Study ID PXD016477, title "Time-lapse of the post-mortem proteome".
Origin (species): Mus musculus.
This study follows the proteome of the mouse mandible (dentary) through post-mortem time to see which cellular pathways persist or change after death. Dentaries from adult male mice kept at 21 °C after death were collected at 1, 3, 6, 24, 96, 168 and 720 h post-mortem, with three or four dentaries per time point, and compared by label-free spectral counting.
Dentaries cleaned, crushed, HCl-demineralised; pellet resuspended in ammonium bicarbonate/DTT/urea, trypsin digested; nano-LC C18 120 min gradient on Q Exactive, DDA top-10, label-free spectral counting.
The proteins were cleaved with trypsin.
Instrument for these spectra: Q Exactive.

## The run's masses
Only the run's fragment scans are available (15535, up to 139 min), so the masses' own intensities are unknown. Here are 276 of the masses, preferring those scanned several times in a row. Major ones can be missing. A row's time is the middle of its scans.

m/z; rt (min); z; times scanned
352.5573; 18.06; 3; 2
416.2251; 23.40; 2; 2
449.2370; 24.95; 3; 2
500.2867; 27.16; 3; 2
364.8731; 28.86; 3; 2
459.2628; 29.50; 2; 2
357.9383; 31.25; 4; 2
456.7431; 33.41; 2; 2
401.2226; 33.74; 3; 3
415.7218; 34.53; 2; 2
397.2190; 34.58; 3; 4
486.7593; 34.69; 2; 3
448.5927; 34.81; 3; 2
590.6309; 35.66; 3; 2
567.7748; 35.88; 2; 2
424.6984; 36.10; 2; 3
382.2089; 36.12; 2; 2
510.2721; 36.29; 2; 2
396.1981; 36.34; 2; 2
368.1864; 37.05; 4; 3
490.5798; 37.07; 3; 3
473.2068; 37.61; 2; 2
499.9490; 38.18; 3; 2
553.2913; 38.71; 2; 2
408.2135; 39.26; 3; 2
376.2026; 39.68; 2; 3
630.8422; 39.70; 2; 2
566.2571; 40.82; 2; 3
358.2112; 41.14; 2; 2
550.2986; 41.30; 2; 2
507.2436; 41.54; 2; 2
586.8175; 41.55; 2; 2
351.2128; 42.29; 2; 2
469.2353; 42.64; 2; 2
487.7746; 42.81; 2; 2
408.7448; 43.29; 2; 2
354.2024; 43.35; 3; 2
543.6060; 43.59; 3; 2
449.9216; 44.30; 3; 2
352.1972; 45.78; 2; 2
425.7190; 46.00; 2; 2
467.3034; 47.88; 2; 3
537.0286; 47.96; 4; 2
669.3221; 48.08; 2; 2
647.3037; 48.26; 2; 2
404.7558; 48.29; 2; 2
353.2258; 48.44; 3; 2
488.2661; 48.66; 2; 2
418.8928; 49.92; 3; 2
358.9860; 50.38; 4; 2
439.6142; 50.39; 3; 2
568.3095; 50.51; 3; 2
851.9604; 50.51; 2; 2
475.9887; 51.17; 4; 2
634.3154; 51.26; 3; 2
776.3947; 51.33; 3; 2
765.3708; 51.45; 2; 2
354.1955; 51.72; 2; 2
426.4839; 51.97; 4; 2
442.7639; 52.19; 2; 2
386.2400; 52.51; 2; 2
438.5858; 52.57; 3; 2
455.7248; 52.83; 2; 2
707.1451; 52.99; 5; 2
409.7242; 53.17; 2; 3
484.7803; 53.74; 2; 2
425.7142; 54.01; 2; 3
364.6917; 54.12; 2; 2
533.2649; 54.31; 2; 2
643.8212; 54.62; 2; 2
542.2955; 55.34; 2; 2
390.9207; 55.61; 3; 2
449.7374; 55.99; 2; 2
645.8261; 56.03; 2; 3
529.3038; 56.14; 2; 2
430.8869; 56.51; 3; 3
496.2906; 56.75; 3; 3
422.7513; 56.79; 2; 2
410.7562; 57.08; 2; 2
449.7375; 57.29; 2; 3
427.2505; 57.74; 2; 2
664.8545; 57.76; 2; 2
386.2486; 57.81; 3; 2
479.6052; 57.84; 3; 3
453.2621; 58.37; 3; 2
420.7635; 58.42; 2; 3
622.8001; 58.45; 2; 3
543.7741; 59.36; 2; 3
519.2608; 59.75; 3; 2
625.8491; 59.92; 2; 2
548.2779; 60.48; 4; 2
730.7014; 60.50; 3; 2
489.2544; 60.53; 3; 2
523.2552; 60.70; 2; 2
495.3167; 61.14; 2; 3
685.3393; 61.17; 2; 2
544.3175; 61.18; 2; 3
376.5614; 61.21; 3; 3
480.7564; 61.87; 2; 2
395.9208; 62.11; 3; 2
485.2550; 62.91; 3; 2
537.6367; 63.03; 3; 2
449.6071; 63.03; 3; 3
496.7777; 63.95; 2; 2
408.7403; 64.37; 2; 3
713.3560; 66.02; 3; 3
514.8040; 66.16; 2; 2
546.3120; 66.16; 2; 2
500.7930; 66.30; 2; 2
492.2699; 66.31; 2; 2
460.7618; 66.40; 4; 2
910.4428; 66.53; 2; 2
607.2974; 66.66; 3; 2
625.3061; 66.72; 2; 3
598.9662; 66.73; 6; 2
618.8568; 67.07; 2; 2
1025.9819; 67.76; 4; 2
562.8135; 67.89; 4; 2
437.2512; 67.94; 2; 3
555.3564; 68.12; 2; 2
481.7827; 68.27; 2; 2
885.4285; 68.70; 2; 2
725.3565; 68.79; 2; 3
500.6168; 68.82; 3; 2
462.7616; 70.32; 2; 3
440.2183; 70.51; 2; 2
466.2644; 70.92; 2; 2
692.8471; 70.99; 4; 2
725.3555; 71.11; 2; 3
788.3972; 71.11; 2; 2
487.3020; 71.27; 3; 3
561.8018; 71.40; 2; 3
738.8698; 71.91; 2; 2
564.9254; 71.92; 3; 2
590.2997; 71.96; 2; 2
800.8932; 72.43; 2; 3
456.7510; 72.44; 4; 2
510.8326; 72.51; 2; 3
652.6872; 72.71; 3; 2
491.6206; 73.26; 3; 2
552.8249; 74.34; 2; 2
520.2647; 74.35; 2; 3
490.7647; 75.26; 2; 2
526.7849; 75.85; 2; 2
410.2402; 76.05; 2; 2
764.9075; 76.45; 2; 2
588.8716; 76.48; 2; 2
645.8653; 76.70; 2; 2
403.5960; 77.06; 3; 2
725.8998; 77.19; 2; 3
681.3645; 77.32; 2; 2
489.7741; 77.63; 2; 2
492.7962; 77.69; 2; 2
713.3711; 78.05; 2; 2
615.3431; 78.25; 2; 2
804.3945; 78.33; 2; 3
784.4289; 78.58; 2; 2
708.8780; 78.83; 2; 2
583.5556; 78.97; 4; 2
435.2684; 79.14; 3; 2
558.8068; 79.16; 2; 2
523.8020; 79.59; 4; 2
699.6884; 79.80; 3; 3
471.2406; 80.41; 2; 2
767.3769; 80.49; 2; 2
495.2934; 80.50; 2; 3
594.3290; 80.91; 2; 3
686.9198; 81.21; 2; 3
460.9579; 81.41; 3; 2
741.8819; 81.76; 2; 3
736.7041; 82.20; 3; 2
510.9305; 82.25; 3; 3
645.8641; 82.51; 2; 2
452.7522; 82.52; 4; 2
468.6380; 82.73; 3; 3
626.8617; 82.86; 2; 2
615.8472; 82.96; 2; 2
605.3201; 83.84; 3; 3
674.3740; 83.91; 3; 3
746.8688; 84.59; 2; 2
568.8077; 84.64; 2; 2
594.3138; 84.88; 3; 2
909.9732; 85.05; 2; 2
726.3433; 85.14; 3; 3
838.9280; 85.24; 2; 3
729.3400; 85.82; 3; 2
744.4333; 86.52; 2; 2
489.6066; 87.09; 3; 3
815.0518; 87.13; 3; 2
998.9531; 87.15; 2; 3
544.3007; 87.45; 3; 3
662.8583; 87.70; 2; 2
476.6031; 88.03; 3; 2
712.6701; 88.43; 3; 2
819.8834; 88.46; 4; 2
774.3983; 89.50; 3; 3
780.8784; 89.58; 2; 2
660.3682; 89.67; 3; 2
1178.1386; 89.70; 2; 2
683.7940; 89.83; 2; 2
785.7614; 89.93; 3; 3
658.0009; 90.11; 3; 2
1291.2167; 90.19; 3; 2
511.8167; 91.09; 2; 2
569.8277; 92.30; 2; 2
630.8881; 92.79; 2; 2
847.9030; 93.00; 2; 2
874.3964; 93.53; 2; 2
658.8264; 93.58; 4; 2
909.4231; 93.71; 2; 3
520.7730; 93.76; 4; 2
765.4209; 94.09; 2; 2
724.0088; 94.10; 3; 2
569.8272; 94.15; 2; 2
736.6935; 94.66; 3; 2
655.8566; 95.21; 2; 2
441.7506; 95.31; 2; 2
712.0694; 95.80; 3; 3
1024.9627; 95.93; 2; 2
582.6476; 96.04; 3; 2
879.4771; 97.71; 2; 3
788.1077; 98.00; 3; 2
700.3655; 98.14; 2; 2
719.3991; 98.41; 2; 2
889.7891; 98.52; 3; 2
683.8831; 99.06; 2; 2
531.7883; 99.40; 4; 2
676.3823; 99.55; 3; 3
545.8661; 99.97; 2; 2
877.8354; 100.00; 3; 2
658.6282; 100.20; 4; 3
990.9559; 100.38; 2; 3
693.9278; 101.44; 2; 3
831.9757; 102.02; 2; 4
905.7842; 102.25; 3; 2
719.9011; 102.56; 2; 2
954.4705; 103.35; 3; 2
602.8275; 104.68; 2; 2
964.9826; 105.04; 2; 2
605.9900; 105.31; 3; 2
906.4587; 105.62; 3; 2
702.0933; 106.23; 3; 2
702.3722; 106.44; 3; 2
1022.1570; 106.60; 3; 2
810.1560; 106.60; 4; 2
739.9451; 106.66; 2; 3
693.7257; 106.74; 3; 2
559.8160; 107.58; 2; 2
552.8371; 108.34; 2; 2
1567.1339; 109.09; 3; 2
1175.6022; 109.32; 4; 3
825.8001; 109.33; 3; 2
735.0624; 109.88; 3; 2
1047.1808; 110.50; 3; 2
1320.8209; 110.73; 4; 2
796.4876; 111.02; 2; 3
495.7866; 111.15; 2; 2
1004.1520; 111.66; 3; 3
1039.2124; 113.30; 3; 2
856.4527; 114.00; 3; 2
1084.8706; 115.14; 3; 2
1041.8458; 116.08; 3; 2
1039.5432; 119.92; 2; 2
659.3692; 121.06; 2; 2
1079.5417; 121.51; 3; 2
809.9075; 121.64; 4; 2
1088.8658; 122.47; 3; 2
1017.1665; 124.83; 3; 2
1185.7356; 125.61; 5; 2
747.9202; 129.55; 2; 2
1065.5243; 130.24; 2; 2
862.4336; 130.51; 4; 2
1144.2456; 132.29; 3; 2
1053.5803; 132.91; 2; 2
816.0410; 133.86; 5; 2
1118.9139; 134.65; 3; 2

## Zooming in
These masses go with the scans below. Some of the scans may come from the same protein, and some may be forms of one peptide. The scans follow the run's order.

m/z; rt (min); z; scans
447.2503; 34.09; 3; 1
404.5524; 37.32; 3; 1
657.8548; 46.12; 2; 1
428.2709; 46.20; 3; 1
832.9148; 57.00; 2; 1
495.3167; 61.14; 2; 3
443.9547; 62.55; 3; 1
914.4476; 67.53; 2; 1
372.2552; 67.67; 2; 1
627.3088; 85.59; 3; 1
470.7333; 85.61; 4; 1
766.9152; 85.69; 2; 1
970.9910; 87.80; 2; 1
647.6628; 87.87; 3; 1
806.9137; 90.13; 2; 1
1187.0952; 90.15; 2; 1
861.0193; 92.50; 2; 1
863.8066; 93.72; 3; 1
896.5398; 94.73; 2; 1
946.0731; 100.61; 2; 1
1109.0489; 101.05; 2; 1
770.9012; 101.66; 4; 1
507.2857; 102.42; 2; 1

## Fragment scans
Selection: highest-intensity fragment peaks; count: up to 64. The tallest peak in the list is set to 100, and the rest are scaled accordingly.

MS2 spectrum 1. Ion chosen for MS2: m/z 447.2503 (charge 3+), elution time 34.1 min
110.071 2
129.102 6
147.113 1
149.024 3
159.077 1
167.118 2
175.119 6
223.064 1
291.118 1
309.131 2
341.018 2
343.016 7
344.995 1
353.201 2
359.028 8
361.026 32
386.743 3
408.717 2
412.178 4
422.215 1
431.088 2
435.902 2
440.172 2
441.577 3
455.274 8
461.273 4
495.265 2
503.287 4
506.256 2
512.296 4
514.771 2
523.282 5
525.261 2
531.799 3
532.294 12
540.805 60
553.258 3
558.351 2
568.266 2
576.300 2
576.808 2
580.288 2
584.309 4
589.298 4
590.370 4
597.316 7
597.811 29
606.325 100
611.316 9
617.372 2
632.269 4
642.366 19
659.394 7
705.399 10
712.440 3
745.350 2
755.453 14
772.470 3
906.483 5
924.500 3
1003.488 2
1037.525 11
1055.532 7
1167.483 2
Assigned peaks:
y(1): 175.119
y(4): 558.351
y(5): 659.394
y(6)²⁺: 386.743
y(7)²⁺: 455.274
y(8)²⁺: 512.296
y(9)²⁺: 540.805
y(10)²⁺: 606.325
b(5): 568.266
y(5)-NH3: 642.366
y(6)-NH3: 755.453
y(8)-H2O²⁺: 503.287
y(9)-H2O²⁺: 531.799
y(9)-NH3²⁺: 532.294
y(10)-H2O²⁺: 597.316
y(10)-NH3²⁺: 597.811
parent-NH3³⁺: 441.577
internal GNH: 309.131
internal GNHL: 422.215
internal MGNH: 440.172
imm. H: 110.071
Top candidate: KMGNHLTNLRR (secure)

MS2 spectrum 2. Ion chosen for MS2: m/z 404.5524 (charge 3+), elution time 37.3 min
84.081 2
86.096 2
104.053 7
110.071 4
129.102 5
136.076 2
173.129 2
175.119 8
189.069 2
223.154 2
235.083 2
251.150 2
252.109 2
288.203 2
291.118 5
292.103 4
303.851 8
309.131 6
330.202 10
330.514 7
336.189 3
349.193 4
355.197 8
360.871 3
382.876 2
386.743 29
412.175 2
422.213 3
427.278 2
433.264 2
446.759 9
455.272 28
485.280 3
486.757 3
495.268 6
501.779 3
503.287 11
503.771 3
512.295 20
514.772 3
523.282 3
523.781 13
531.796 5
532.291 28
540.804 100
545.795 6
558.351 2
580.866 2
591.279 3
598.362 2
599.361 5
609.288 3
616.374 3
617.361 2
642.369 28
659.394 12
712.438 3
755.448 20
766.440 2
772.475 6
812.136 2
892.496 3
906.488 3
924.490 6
Relative to scan 1, this peptide measures about 128.09 Da lighter. The peaks in common include that scan's y(1), y(4), y(5), y(6)²⁺, y(7)²⁺, y(8)²⁺ and y(9)²⁺.
Assigned peaks:
y(1): 175.119
y(4): 558.351
y(5): 659.394
y(5)²⁺: 330.202
y(6): 772.475
y(6)²⁺: 386.743
y(7)²⁺: 455.272
y(7)³⁺: 303.851
y(8)²⁺: 512.295
y(9)²⁺: 540.804
y(9)³⁺: 360.871
b(2): 189.069
y(3)-NH3: 427.278
y(5)-NH3: 642.369
y(6)-NH3: 755.448
y(7)-NH3²⁺: 446.759
y(8)-H2O²⁺: 503.287
y(9)-H2O²⁺: 531.796
y(9)-NH3²⁺: 532.291
internal HL-CO: 223.154
internal HL: 251.150
internal NH: 252.109
internal GNH: 309.131
internal GNHL: 422.213
internal TNLR: 485.280
imm. L/I: 86.096
imm. M: 104.053
imm. H: 110.071
Top candidate: MGNHLTNLRR (secure)

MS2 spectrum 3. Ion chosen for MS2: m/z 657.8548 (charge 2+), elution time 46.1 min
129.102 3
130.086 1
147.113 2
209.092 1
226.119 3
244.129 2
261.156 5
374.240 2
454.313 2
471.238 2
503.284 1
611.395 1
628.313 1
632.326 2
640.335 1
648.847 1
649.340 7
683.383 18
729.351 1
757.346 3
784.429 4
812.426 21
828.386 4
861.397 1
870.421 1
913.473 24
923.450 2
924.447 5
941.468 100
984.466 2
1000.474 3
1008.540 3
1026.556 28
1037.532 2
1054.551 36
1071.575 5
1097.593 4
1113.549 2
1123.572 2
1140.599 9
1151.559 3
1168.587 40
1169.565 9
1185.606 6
Assigned peaks:
y(1): 147.113
y(2): 261.156
y(3): 374.240
y(4): 503.284
y(5): 632.326
y(7): 861.397
b(4): 454.313
b(6): 683.383
b(7): 812.426
b(8): 941.468
b(8)²⁺: 471.238
b(9): 1054.551
b(10): 1168.587
y(1)-H2O: 129.102
y(1)-NH3: 130.086
y(2)-NH3: 244.129
y(8)-NH3: 1000.474
y(9)-NH3: 1113.549
b(8)-H2O: 923.450
b(8)-NH3: 924.447
b(9)-NH3: 1037.532
b(10)-NH3: 1151.559
a(7): 784.429
a(8): 913.473
a(9): 1026.556
a(10): 1140.599
parent-H2O²⁺: 648.847
parent-NH3²⁺: 649.340
Top candidate: LAIRNDEELNK (secure)

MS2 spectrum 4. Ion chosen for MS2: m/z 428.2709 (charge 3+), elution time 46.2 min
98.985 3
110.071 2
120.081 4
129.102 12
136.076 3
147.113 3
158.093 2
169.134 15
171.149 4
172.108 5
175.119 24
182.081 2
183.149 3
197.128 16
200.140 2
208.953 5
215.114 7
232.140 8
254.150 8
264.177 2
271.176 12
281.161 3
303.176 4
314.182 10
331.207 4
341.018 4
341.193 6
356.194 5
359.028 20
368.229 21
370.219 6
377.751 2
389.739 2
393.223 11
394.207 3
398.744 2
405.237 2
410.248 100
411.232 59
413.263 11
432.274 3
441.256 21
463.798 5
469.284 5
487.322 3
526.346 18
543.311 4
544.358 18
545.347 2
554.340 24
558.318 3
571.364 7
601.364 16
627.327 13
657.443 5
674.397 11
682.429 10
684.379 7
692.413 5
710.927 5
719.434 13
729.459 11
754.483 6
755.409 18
Assigned peaks:
y(1): 147.113
y(4): 487.322
y(5): 601.364
y(6): 729.459
b(3): 370.219
b(4): 441.256
b(5): 554.340
b(6): 682.429
b(7)²⁺: 398.744
y(1)-H2O: 129.102
y(7)-NH3²⁺: 413.263
b(2)-NH3²⁺: 120.081
b(7)-H2O²⁺: 389.739
a(5): 526.346
Top candidate: RVNALKNLQVK (secure)

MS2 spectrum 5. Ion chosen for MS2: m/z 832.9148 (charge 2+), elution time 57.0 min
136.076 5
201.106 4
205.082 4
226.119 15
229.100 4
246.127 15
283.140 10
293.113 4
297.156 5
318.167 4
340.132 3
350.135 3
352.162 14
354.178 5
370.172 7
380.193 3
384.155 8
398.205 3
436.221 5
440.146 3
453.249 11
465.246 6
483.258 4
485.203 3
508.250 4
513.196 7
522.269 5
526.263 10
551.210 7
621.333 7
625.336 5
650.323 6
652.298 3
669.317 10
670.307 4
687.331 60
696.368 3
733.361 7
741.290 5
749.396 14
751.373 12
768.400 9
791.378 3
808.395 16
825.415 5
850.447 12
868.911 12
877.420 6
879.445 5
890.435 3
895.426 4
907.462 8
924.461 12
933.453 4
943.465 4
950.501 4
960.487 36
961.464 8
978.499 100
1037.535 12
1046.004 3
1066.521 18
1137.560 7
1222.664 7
Assigned peaks:
y(2): 205.082
y(3): 318.167
y(7): 687.331
b(5): 453.249
b(7): 621.333
b(8): 749.396
b(9): 850.447
b(10): 907.462
b(11): 978.499
y(7)-H2O: 669.317
y(7)-NH3: 670.307
b(5)-NH3: 436.221
b(10)-NH3: 890.435
b(11)-H2O: 960.487
b(11)-NH3: 961.464
a(11): 950.501
internal PQ: 226.119
internal GPQ: 283.140
internal QPA: 297.156
internal AGPQ: 354.178
internal PQGS: 370.172
internal GPQP: 380.193
internal PAQT: 398.205
internal PQGSL: 483.258
internal PQPAQ: 522.269
internal PAQTGA: 526.263
Top candidate: VAGPQPAQTGAPQGSLGE (probable)

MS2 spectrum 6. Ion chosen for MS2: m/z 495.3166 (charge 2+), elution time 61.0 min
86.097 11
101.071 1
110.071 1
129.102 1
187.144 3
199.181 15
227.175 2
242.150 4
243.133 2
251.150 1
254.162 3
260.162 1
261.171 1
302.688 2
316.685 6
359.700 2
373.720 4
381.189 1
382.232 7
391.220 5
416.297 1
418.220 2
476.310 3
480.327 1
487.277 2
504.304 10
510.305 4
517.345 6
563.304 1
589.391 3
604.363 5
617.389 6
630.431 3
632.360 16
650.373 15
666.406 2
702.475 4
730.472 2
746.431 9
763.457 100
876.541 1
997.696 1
Assigned peaks:
y(2): 260.162
y(4): 510.305
y(5): 666.406
y(6): 763.457
y(6)²⁺: 382.232
y(7): 876.541
b(2): 227.175
b(4): 480.327
b(5): 617.389
b(6): 730.472
y(2)-H2O: 242.150
y(2)-NH3: 243.133
y(6)-NH3: 746.431
y(6)-NH3²⁺: 373.720
a(2): 199.181
a(5): 589.391
a(6): 702.475
internal HL: 251.150
internal PR: 254.162
internal PRH: 391.220
internal IPRH: 504.304
internal PRHLQ: 632.360
imm. L/I: 86.097
imm. Q: 101.071
imm. H: 110.071
Top candidate: IIPRHLQL (favoured); LLPRHLQI (outside chance)
I/L variants: identical fragment masses.

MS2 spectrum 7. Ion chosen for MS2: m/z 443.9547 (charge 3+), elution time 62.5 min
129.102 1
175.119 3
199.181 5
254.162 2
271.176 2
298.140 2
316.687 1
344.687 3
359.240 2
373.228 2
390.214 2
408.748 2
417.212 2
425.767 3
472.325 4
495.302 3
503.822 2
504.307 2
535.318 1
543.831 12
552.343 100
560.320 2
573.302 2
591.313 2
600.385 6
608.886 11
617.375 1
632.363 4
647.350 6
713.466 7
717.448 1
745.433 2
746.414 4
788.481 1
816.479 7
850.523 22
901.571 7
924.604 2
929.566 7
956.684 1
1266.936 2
Assigned peaks:
y(1): 175.119
y(3): 359.240
y(4): 472.325
y(5): 600.385
y(6): 713.466
y(7): 850.523
y(7)²⁺: 425.767
y(8)²⁺: 503.822
y(9)²⁺: 552.343
y(10)²⁺: 608.886
y(2)-NH3: 271.176
y(8)-NH3²⁺: 495.302
y(9)-NH3²⁺: 543.831
a(2): 199.181
internal PR: 254.162
internal IPRH: 504.307
internal PRHLQ: 632.363
Top candidate: IIPRHLQLAIR (secure)

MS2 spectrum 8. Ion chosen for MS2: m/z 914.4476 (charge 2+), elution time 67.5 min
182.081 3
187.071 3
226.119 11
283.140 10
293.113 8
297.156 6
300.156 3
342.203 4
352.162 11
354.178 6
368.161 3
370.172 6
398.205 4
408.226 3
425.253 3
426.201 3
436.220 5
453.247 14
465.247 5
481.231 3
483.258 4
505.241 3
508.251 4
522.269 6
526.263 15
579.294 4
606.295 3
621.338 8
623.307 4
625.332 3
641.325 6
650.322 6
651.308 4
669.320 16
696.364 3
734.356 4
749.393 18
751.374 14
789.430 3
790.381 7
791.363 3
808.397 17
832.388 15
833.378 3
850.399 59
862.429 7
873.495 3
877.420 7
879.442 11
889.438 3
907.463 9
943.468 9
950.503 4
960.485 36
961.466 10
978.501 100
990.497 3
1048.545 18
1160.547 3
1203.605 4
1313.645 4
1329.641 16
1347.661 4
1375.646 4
Compared with scan 5, this peptide measures about 163.07 Da heavier. Recurring here: scan 5's b(5), b(7), b(8), b(10) and b(11). Shifted by that mass: scan 5's y(3) to 481.231 (y(4) here), y(7) to 850.399 (y(8) here).
Assigned peaks:
y(1): 182.081
y(4): 481.231
y(8): 850.399
y(14): 1375.646
b(5): 453.247
b(7): 621.338
b(8): 749.393
b(10): 907.463
b(11): 978.501
b(13): 1203.605
b(15): 1347.661
y(2)-H2O: 293.113
y(8)-H2O: 832.388
y(8)-NH3: 833.378
b(5)-NH3: 436.220
b(10)-H2O: 889.438
b(11)-H2O: 960.485
b(11)-NH3: 961.466
b(15)-H2O: 1329.641
a(5): 425.253
a(11): 950.503
internal GE: 187.071
internal PQ: 226.119
internal GPQ: 283.140
internal QPA: 297.156
internal LGE: 300.156
internal AGPQ: 354.178
internal PQGS: 370.172
internal PAQT: 398.205
internal PQGSL: 483.258
internal PQPAQ: 522.269
internal PAQTGA: 526.263
Top candidate: VAGPQPAQTGAPQGSLGEY (probable)

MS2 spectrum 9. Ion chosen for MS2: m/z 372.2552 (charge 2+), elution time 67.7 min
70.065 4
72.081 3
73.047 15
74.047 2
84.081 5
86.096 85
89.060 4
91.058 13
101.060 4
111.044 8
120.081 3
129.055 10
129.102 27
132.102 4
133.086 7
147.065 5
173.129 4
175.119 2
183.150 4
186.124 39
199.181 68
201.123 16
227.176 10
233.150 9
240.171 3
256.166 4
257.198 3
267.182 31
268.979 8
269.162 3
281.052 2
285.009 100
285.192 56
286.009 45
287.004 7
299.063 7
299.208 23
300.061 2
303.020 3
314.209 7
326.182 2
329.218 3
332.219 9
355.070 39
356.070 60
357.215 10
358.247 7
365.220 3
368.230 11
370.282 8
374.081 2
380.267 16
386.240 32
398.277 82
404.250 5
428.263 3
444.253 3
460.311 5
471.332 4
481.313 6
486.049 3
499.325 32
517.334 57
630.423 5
Assigned peaks:
y(1): 132.102
y(2): 233.150
y(3): 332.219
y(4): 460.311
y(5): 517.334
y(6): 630.423
b(2): 227.176
y(3)-H2O: 314.209
y(5)-H2O: 499.325
a(2): 199.181
internal GKV: 285.192
internal LGK: 299.208
internal KVT: 329.218
internal GKVT: 386.240
internal LGKV: 398.277
imm. V: 72.081
imm. K-NH3: 84.081
imm. L/I: 86.096
Top candidate: LLGKVTI (secure)

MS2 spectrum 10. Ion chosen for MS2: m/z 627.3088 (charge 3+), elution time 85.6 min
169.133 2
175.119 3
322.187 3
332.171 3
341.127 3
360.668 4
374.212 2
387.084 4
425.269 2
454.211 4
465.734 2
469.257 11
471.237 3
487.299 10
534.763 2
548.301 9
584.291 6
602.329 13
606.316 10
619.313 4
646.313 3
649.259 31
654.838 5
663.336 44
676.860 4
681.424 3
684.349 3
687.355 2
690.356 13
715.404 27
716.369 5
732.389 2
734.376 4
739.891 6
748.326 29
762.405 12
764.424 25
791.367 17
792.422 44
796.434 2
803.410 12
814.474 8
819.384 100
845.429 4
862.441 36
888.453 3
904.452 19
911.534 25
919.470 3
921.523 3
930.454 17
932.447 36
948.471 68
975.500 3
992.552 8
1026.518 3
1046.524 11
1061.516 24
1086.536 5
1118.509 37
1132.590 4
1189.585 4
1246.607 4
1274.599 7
Assigned peaks:
y(1): 175.119
y(2): 322.187
y(3): 469.257
y(4): 606.316
y(5): 663.336
y(5)²⁺: 332.171
y(6): 762.405
y(8): 948.471
y(10): 1132.590
b(5): 649.259
b(6): 748.326
b(8): 932.447
b(10): 1118.509
b(12): 1274.599
y(5)-NH3: 646.313
y(8)-H2O: 930.454
y(8)-H2O²⁺: 465.734
a(8): 904.452
a(12): 1246.607
Top candidate: FDRDDVALEGVGHFFR (secure)

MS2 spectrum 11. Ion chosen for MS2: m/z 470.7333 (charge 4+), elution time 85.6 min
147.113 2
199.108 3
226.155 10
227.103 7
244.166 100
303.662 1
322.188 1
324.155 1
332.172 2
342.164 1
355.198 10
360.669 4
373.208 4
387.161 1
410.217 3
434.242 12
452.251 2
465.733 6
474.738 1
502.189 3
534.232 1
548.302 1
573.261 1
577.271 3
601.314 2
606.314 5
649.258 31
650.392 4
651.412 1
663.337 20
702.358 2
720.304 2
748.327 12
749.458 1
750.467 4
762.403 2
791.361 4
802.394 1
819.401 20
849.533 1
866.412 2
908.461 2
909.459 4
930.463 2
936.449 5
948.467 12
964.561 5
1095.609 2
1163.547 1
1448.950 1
The same neutral mass as scan 10, in a different charge state and at about the same time. Shared peaks include scan 10's b(5), b(6), y(2), y(4), y(5), y(5)²⁺, y(6) and y(8).
Assigned peaks:
y(2): 322.188
y(4): 606.314
y(4)²⁺: 303.662
y(5): 663.337
y(5)²⁺: 332.172
y(6): 762.403
y(7)²⁺: 410.217
y(8): 948.467
y(8)²⁺: 474.738
b(4): 534.232
b(5): 649.258
b(6): 748.327
y(7)-NH3: 802.394
y(8)-H2O: 930.463
y(8)-H2O²⁺: 465.733
internal DRD: 387.161
internal DRDD: 502.189
Top candidate: FDRDDVALEGVGHFFR (secure)

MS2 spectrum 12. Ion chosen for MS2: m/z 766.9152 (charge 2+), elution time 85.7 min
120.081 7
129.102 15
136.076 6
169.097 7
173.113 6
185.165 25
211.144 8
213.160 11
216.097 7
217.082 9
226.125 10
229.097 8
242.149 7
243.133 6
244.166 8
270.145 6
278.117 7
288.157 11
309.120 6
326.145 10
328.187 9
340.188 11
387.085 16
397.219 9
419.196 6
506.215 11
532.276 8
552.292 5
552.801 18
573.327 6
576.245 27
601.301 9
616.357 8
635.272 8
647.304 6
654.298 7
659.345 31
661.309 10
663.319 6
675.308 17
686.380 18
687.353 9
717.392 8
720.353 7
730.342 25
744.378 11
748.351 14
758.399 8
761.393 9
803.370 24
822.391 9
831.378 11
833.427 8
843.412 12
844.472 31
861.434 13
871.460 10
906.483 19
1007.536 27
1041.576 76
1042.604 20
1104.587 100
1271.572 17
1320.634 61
Assigned peaks:
y(2): 244.166
y(5): 573.327
y(8): 906.483
y(9): 1007.536
y(10): 1104.587
y(10)²⁺: 552.801
b(2): 213.160
b(3): 328.187
y(1)-H2O: 129.102
a(2): 185.165
parent-NH3²⁺: 758.399
internal PTGY: 419.196
internal PTGYI: 532.276
imm. Y: 136.076
Top candidate: LVDTPTGYIESLPK (secure)

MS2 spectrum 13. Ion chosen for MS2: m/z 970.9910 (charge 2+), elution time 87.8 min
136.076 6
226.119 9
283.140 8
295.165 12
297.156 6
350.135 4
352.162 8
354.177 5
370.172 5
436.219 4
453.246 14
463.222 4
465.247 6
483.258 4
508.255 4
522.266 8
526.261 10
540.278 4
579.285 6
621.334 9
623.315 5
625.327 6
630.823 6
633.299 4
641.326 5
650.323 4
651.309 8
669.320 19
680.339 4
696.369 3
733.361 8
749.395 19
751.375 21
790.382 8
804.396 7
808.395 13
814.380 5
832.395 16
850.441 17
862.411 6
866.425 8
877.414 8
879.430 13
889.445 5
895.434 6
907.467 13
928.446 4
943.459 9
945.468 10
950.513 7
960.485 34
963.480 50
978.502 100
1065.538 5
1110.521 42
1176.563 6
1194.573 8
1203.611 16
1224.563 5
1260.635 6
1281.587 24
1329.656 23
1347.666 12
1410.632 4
Compared with scan 8, this peptide measures about 113.09 Da heavier. Recurring here: that scan's b(5), b(7), b(8), b(10), b(11), b(13) and b(15). Shifted by that mass: that scan's y(1) to 295.165 (y(2) here), y(8) to 963.480 (y(9) here).
Assigned peaks:
y(2): 295.165
y(8): 866.425
y(9): 963.480
b(5): 453.246
b(7): 621.334
b(8): 749.395
b(9): 850.441
b(10): 907.467
b(11): 978.502
b(13): 1203.611
b(14): 1260.635
b(15): 1347.666
y(4)-H2O: 463.222
y(9)-H2O: 945.468
b(5)-NH3: 436.219
b(11)-H2O: 960.485
b(15)-H2O: 1329.656
internal PQ: 226.119
internal GPQ: 283.140
internal QPA: 297.156
internal GEY: 350.135
internal AGPQ: 354.177
internal PQGS: 370.172
internal PQGSL: 483.258
internal PQPAQ: 522.266
internal PAQTGA: 526.261
internal PQGSLG: 540.278
internal PQPAQT: 623.315
imm. Y: 136.076
Top candidate: VAGPQPAQTGAPQGSLGEYL (secure)

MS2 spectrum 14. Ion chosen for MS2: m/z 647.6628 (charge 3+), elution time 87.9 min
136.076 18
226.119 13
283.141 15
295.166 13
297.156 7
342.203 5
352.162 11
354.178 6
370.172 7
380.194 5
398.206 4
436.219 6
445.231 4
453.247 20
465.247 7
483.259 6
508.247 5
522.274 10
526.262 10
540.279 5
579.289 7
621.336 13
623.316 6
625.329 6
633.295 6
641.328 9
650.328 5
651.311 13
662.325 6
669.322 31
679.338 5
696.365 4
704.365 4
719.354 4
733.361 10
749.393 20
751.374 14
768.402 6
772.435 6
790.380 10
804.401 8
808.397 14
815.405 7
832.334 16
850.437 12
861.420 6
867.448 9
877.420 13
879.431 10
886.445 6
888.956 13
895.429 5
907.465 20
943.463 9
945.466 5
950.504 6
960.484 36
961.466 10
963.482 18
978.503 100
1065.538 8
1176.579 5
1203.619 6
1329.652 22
Same neutral mass as scan 13, in a different charge state and at about the same time. Shared peaks include scan 13's b(7), b(8), b(9), b(10), b(11), b(13), y(2) and y(9).
Assigned peaks:
y(2): 295.166
y(9): 963.482
b(5): 453.247
b(7): 621.336
b(8): 749.393
b(9): 850.437
b(10): 907.465
b(11): 978.503
b(13): 1203.619
y(9)-H2O: 945.466
b(5)-NH3: 436.219
b(11)-H2O: 960.484
b(15)-H2O: 1329.652
a(11): 950.504
internal PQ: 226.119
internal GPQ: 283.141
internal QPA: 297.156
internal AGPQ: 354.178
internal PQGS: 370.172
internal GPQP: 380.194
internal PAQT: 398.206
internal PQGSL: 483.259
internal PAQTGA: 526.262
internal PQGSLG: 540.279
internal PQPAQT: 623.316
imm. Y: 136.076
Top candidate: VAGPQPAQTGAPQGSLGEYL (probable)

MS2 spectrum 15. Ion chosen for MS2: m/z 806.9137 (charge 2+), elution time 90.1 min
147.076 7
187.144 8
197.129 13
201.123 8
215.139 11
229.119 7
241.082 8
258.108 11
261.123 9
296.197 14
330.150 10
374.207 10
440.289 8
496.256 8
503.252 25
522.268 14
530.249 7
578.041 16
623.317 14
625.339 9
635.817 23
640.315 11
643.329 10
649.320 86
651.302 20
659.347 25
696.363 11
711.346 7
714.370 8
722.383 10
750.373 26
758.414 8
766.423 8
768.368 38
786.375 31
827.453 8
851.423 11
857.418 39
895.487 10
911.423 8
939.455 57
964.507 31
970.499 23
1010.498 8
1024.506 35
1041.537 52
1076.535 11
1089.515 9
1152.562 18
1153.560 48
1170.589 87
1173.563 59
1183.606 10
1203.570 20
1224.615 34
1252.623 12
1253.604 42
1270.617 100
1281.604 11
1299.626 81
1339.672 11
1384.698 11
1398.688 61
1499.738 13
Assigned peaks:
y(1): 147.076
y(5): 649.320
y(6): 786.375
y(7): 857.418
y(8): 970.499
y(9): 1041.537
y(10): 1170.589
y(11): 1299.626
y(12): 1398.688
y(13): 1499.738
y(13)²⁺: 750.373
b(2): 215.139
b(6): 643.329
b(8): 827.453
b(9): 964.507
b(11): 1224.615
y(2)-H2O: 258.108
y(6)-H2O: 768.368
y(9)-NH3: 1024.506
y(10)-H2O: 1152.562
y(10)-NH3: 1153.560
y(11)-H2O: 1281.604
b(2)-H2O: 197.129
b(3)-H2O: 296.197
a(2): 187.144
internal TV: 201.123
internal VE: 229.119
internal PY: 261.123
internal PYL: 374.207
internal PYLE: 503.252
Top candidate: ITVEEALAHPYLEQ (secure)

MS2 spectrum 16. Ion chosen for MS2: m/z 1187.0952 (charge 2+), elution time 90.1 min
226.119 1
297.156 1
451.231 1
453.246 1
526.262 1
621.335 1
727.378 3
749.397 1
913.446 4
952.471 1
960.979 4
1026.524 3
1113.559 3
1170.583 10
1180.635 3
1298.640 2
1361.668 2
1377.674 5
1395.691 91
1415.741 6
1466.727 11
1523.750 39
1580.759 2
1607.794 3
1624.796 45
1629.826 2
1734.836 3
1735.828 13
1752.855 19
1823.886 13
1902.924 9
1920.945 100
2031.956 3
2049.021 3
Compared with scan 13, this peptide measures about 432.21 Da heavier. Recurring here: that scan's b(5), b(7) and b(8). Shifted by that mass: scan 13's y(2) to 727.378 (y(5) here), y(8) to 1298.640 (y(11) here), y(9) to 1395.691 (y(12) here).
Assigned peaks:
y(3): 451.231
y(5): 727.378
y(7): 913.446
y(8): 1026.524
y(9): 1113.559
y(10): 1170.583
y(11): 1298.640
y(12): 1395.691
y(13): 1466.727
y(14): 1523.750
y(15): 1624.796
y(16): 1752.855
y(17): 1823.886
y(18): 1920.945
y(18)²⁺: 960.979
y(19): 2049.021
b(5): 453.246
b(7): 621.335
b(8): 749.397
y(12)-H2O: 1377.674
y(16)-H2O: 1734.836
y(16)-NH3: 1735.828
y(18)-H2O: 1902.924
y(18)-NH3²⁺: 952.471
internal PQ: 226.119
internal QPA: 297.156
internal PAQTGA: 526.262
Top candidate: VAGPQPAQTGAPQGSLGEYLFER (secure)

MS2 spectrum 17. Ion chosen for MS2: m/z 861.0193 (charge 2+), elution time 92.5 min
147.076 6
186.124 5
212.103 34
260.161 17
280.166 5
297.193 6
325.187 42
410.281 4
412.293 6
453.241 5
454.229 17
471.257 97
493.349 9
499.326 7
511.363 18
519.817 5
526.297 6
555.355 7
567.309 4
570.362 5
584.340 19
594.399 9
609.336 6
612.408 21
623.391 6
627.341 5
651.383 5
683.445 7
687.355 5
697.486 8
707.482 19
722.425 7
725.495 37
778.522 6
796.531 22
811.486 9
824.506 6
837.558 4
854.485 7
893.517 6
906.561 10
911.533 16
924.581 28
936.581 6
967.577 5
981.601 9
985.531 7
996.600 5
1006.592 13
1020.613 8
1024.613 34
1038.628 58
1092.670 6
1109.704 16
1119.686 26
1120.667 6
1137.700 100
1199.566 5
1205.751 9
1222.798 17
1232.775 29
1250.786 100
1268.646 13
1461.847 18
Assigned peaks:
y(1): 147.076
y(2): 260.161
y(4): 471.257
y(5): 584.340
b(4): 412.293
b(5): 511.363
b(6): 612.408
b(7): 725.495
b(8): 796.531
b(9): 924.581
b(10): 981.601
b(11): 1038.628
b(11)²⁺: 519.817
b(12): 1137.700
b(13): 1250.786
y(4)-NH3: 454.229
y(5)-NH3: 567.309
b(5)-H2O: 493.349
b(6)-H2O: 594.399
b(7)-H2O: 707.482
b(8)-H2O: 778.522
b(11)-H2O: 1020.613
b(12)-H2O: 1119.686
b(12)-NH3: 1120.667
b(13)-H2O: 1232.775
a(12): 1109.704
internal GK: 186.124
internal PN: 212.103
internal LPN: 325.187
Top candidate: LLGKVTIAQGGVLPNIQ (secure)

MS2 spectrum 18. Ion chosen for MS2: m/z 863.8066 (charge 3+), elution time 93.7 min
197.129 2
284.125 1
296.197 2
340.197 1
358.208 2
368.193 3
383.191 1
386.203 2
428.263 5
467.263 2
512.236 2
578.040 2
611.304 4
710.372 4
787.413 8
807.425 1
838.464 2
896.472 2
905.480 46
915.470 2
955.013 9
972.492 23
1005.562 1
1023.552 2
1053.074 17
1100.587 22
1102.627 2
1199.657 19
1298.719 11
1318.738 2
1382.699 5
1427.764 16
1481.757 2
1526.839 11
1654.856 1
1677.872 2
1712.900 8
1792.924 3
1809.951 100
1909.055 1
Assigned peaks:
y(4): 428.263
y(7): 787.413
y(8): 915.470
y(9): 972.492
y(10): 1100.587
y(11): 1199.657
y(12): 1298.719
y(13): 1427.764
y(14): 1526.839
y(16): 1712.900
y(17): 1809.951
y(17)²⁺: 905.480
y(18)²⁺: 955.013
y(20)²⁺: 1053.074
b(5): 386.203
y(17)-NH3: 1792.924
y(17)-H2O²⁺: 896.472
b(5)-H2O: 368.193
b(6)-H2O: 467.263
a(5): 358.208
internal VP: 197.129
internal PGE: 284.125
internal VVP: 296.197
internal VPGE: 383.191
internal PGEVE: 512.236
internal PGEVEV: 611.304
Top candidate: GTAGVVPVVPGEVEVVKGQPFDVGPR (secure)

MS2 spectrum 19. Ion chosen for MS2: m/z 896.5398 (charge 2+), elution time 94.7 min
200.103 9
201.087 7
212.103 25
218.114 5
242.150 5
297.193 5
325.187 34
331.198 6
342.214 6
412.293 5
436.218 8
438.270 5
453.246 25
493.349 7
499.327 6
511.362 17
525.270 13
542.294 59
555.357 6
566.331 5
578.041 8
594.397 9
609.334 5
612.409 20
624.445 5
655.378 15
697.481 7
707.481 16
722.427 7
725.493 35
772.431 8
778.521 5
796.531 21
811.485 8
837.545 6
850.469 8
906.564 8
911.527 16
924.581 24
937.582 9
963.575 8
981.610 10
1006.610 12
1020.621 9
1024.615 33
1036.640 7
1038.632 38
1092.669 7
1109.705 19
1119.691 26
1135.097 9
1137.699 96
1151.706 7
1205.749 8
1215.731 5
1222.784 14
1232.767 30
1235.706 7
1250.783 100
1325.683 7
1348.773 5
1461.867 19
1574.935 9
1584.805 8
Against scan 17, the neutral mass is about 71.04 Da heavier. The peaks in common include scan 17's b(6), b(7), b(8), b(9), b(10), b(11), b(12) and b(13). Moved by the same mass: scan 17's y(1) to 218.114 (y(2) here), y(2) to 331.198 (y(3) here), y(4) to 542.294 (y(5) here), y(5) to 655.378 (y(6) here).
Assigned peaks:
y(2): 218.114
y(3): 331.198
y(5): 542.294
y(6): 655.378
b(4): 412.293
b(5): 511.362
b(6): 612.409
b(7): 725.493
b(8): 796.531
b(9): 924.581
b(10): 981.610
b(11): 1038.632
b(12): 1137.699
b(13): 1250.783
y(2)-H2O: 200.103
y(2)-NH3: 201.087
y(5)-NH3: 525.270
b(5)-H2O: 493.349
b(6)-H2O: 594.397
b(7)-H2O: 707.481
b(8)-H2O: 778.521
b(11)-H2O: 1020.621
b(12)-H2O: 1119.691
b(13)-H2O: 1232.767
a(12): 1109.705
a(13): 1222.784
internal PN: 212.103
internal IQ: 242.150
internal LPN: 325.187
internal LPNI: 438.270
internal PNIQ: 453.246
Top candidate: LLGKVTIAQGGVLPNIQA (secure)

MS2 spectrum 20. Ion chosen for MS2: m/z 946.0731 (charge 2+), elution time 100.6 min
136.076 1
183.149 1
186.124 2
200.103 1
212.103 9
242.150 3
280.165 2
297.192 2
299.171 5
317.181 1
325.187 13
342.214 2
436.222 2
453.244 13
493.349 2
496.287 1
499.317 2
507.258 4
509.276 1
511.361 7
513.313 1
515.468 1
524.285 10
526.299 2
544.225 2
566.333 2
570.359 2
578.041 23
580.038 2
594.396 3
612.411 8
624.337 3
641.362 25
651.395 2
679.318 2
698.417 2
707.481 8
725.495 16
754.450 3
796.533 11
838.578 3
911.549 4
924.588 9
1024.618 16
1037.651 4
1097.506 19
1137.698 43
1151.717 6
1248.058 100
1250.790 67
Against scan 19, this peptide measures about 99.07 Da heavier. Shared peaks include that scan's b(5), b(6), b(7), b(8), b(9), b(12) and b(13). Moved by the same mass: scan 19's y(2) to 317.181 (y(3) here), y(5) to 641.362 (y(6) here), y(6) to 754.450 (y(7) here).
Assigned peaks:
y(3): 317.181
y(6): 641.362
y(7): 754.450
b(5): 511.361
b(6): 612.411
b(7): 725.495
b(8): 796.533
b(9): 924.588
b(12): 1137.698
b(13): 1250.790
y(3)-H2O: 299.171
y(6)-NH3: 624.337
b(5)-H2O: 493.349
b(6)-H2O: 594.396
b(7)-H2O: 707.481
internal GK: 186.124
internal AQ: 200.103
internal PN: 212.103
internal IQ: 242.150
internal LPN: 325.187
internal PNIQ: 453.244
internal PNIQA: 524.285
Top candidate: LLGKVTIAQGGVLPNIQAV (probable)

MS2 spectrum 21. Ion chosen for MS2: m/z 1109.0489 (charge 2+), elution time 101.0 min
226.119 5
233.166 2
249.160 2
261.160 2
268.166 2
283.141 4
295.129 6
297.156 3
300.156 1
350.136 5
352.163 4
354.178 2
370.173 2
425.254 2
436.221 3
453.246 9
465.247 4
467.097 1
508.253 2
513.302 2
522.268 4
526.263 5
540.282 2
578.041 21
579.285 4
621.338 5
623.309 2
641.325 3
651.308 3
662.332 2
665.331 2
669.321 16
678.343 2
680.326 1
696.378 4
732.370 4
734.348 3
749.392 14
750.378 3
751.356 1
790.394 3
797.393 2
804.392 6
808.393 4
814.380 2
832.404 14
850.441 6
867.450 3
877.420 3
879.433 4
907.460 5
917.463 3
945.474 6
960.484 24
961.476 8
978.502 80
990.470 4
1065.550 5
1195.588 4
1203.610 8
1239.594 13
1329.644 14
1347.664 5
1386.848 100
Against scan 16, the neutral mass is about 156.09 Da lighter. The peaks in common include that scan's b(5), b(7) and b(8). Shifted by that mass: scan 16's y(12) to 1239.594 (y(11) here).
Assigned peaks:
y(2): 295.129
y(11): 1239.594
b(5): 453.246
b(7): 621.338
b(8): 749.392
b(9): 850.441
b(10): 907.460
b(11): 978.502
b(13): 1203.610
b(15): 1347.664
b(5)-NH3: 436.221
b(8)-NH3: 732.370
b(11)-H2O: 960.484
b(11)-NH3: 961.476
b(15)-H2O: 1329.644
internal PQ: 226.119
internal LF-CO: 233.166
internal LF: 261.160
internal GPQ: 283.141
internal QPA: 297.156
internal LGE: 300.156
internal GEY: 350.136
internal AGPQ: 354.178
internal PQGS: 370.173
internal PQPAQ: 522.268
internal PAQTGA: 526.263
Top candidate: VAGPQPAQTGAPQGSLGEYLFE (probable)

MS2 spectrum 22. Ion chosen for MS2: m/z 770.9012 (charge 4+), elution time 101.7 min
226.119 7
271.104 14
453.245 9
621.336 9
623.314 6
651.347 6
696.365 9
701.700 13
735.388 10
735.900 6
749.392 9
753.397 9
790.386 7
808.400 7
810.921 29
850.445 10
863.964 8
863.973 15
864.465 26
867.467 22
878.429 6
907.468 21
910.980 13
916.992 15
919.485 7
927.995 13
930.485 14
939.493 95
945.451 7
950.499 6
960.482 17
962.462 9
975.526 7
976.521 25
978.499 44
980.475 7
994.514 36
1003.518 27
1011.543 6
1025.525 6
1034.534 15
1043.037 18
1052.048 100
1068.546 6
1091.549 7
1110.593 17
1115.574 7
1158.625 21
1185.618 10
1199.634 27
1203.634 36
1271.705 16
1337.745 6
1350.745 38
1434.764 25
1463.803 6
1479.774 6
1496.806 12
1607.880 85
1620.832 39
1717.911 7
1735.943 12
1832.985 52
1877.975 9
Relative to scan 16, this peptide measures about 707.40 Da heavier. Shared peaks include scan 16's b(5), b(7) and b(8). Shifted by that mass: scan 16's y(3) to 1158.625 (y(9) here), y(5) to 1434.764 (y(11) here), y(7) to 1620.832 (y(13) here), y(10) to 1877.975 (y(16) here).
Assigned peaks:
y(2): 271.104
y(9): 1158.625
y(10): 1271.705
y(11): 1434.764
y(13): 1620.832
y(13)²⁺: 810.921
y(14)²⁺: 867.467
y(15)²⁺: 910.980
y(16): 1877.975
y(16)²⁺: 939.493
y(17)²⁺: 1003.518
y(18)²⁺: 1052.048
y(18)³⁺: 701.700
y(28)³⁺: 994.514
b(5): 453.245
b(7): 621.336
b(8): 749.392
b(9): 850.445
b(10): 907.468
b(11): 978.499
y(16)-H2O²⁺: 930.485
y(18)-H2O²⁺: 1043.037
b(11)-H2O: 960.482
a(11): 950.499
internal PQ: 226.119
internal PQPAQT: 623.314
Top candidate: VAGPQPAQTGAPQGSLGEYLFERLTLKHD (secure)

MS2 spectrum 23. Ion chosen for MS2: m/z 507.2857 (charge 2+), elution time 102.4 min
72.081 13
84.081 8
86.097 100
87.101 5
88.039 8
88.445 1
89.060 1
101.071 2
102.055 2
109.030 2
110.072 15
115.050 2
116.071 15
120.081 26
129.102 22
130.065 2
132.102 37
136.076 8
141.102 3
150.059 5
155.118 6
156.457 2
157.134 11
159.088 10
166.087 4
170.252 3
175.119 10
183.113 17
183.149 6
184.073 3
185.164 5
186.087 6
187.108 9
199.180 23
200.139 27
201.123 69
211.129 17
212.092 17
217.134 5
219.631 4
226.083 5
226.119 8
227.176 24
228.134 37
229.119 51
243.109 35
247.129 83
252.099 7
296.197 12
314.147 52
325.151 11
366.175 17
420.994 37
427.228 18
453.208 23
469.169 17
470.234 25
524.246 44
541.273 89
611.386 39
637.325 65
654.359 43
Assigned peaks:
y(1): 132.102
y(2): 247.129
b(2): 228.134
b(4): 470.234
b(5): 541.273
b(6): 654.359
y(2)-H2O: 229.119
b(3)-NH3: 325.151
b(4)-NH3: 453.208
b(5)-NH3: 524.246
b(6)-NH3: 637.325
a(2): 200.139
internal LL-CO: 199.180
internal LL: 227.176
internal NQ: 243.109
internal NQA: 314.147
internal LNQA: 427.228
imm. L/I: 86.097
imm. D: 88.039
imm. Q: 101.071
imm. L/I iso1: 87.101
Top candidate: NLNQALLDL (secure)

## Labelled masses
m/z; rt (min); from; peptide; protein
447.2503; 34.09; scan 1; KMGNHLTNLRR; Ftl1
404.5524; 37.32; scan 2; MGNHLTNLRR; Ftl1
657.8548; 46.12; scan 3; LAIRNDEELNK; Hist2h2aa1 (or a close relative)
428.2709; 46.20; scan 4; RVNALKNLQVK; Nap1l1
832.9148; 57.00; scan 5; VAGPQPAQTGAPQGSLGE; Ftl1
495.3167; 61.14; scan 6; IIPRHLQL (I or L uncertain); Hist2h2aa1 (or a close relative)
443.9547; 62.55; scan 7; IIPRHLQLAIR; Hist2h2aa1 (or a close relative)
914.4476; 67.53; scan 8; VAGPQPAQTGAPQGSLGEY; Ftl1
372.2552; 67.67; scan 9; LLGKVTI; Hist2h2aa1 (or a close relative)
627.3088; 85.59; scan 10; FDRDDVALEGVGHFFR; Ftl1
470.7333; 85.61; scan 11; FDRDDVALEGVGHFFR; Ftl1
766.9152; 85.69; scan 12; LVDTPTGYIESLPK; Nap1l1
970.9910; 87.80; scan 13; VAGPQPAQTGAPQGSLGEYL; Ftl1
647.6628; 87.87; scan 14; VAGPQPAQTGAPQGSLGEYL; Ftl1
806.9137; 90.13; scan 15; ITVEEALAHPYLEQ; Mapk3
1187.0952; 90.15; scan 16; VAGPQPAQTGAPQGSLGEYLFER; Ftl1
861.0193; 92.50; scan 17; LLGKVTIAQGGVLPNIQ; Hist2h2aa1 (or a close relative)
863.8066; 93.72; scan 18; GTAGVVPVVPGEVEVVKGQPFDVGPR; Mapk3
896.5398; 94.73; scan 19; LLGKVTIAQGGVLPNIQA; Hist2h2aa1 (or a close relative)
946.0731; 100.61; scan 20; LLGKVTIAQGGVLPNIQAV; Hist2h2aa1 (or a close relative)
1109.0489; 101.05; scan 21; VAGPQPAQTGAPQGSLGEYLFE; Ftl1
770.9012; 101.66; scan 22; VAGPQPAQTGAPQGSLGEYLFERLTLKHD; Ftl1
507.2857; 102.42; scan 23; NLNQALLDL; Ftl1

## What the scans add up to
- Scans 1, 2, 5, 8, 10, 11, 13, 14, 16, 21, 22 and 23: 10 peptides of Ferritin light chain 1 (Ftl1, P29391). These scans cover residues 38-53, 106-114 and 144-183 of its 183 residues.
- Scans 3, 6, 7, 9, 17, 19 and 20: 7 peptides of Histone H2A type 2-A (Hist2h2aa1, Q6GSS7). These scans cover residues 79-115 of its 130 residues. Each could also come from a close relative.
- Scans 4 and 12: 2 peptides of Nucleosome assembly protein 1-like 1 (Nap1l1, P28656). These scans cover residues 59-72 and 77-87 of its 391 residues.
- Scans 15 and 18: 2 peptides of Mitogen-activated protein kinase 3 (Mapk3, Q63844). These scans cover residues 17-42 and 320-333 of its 380 residues.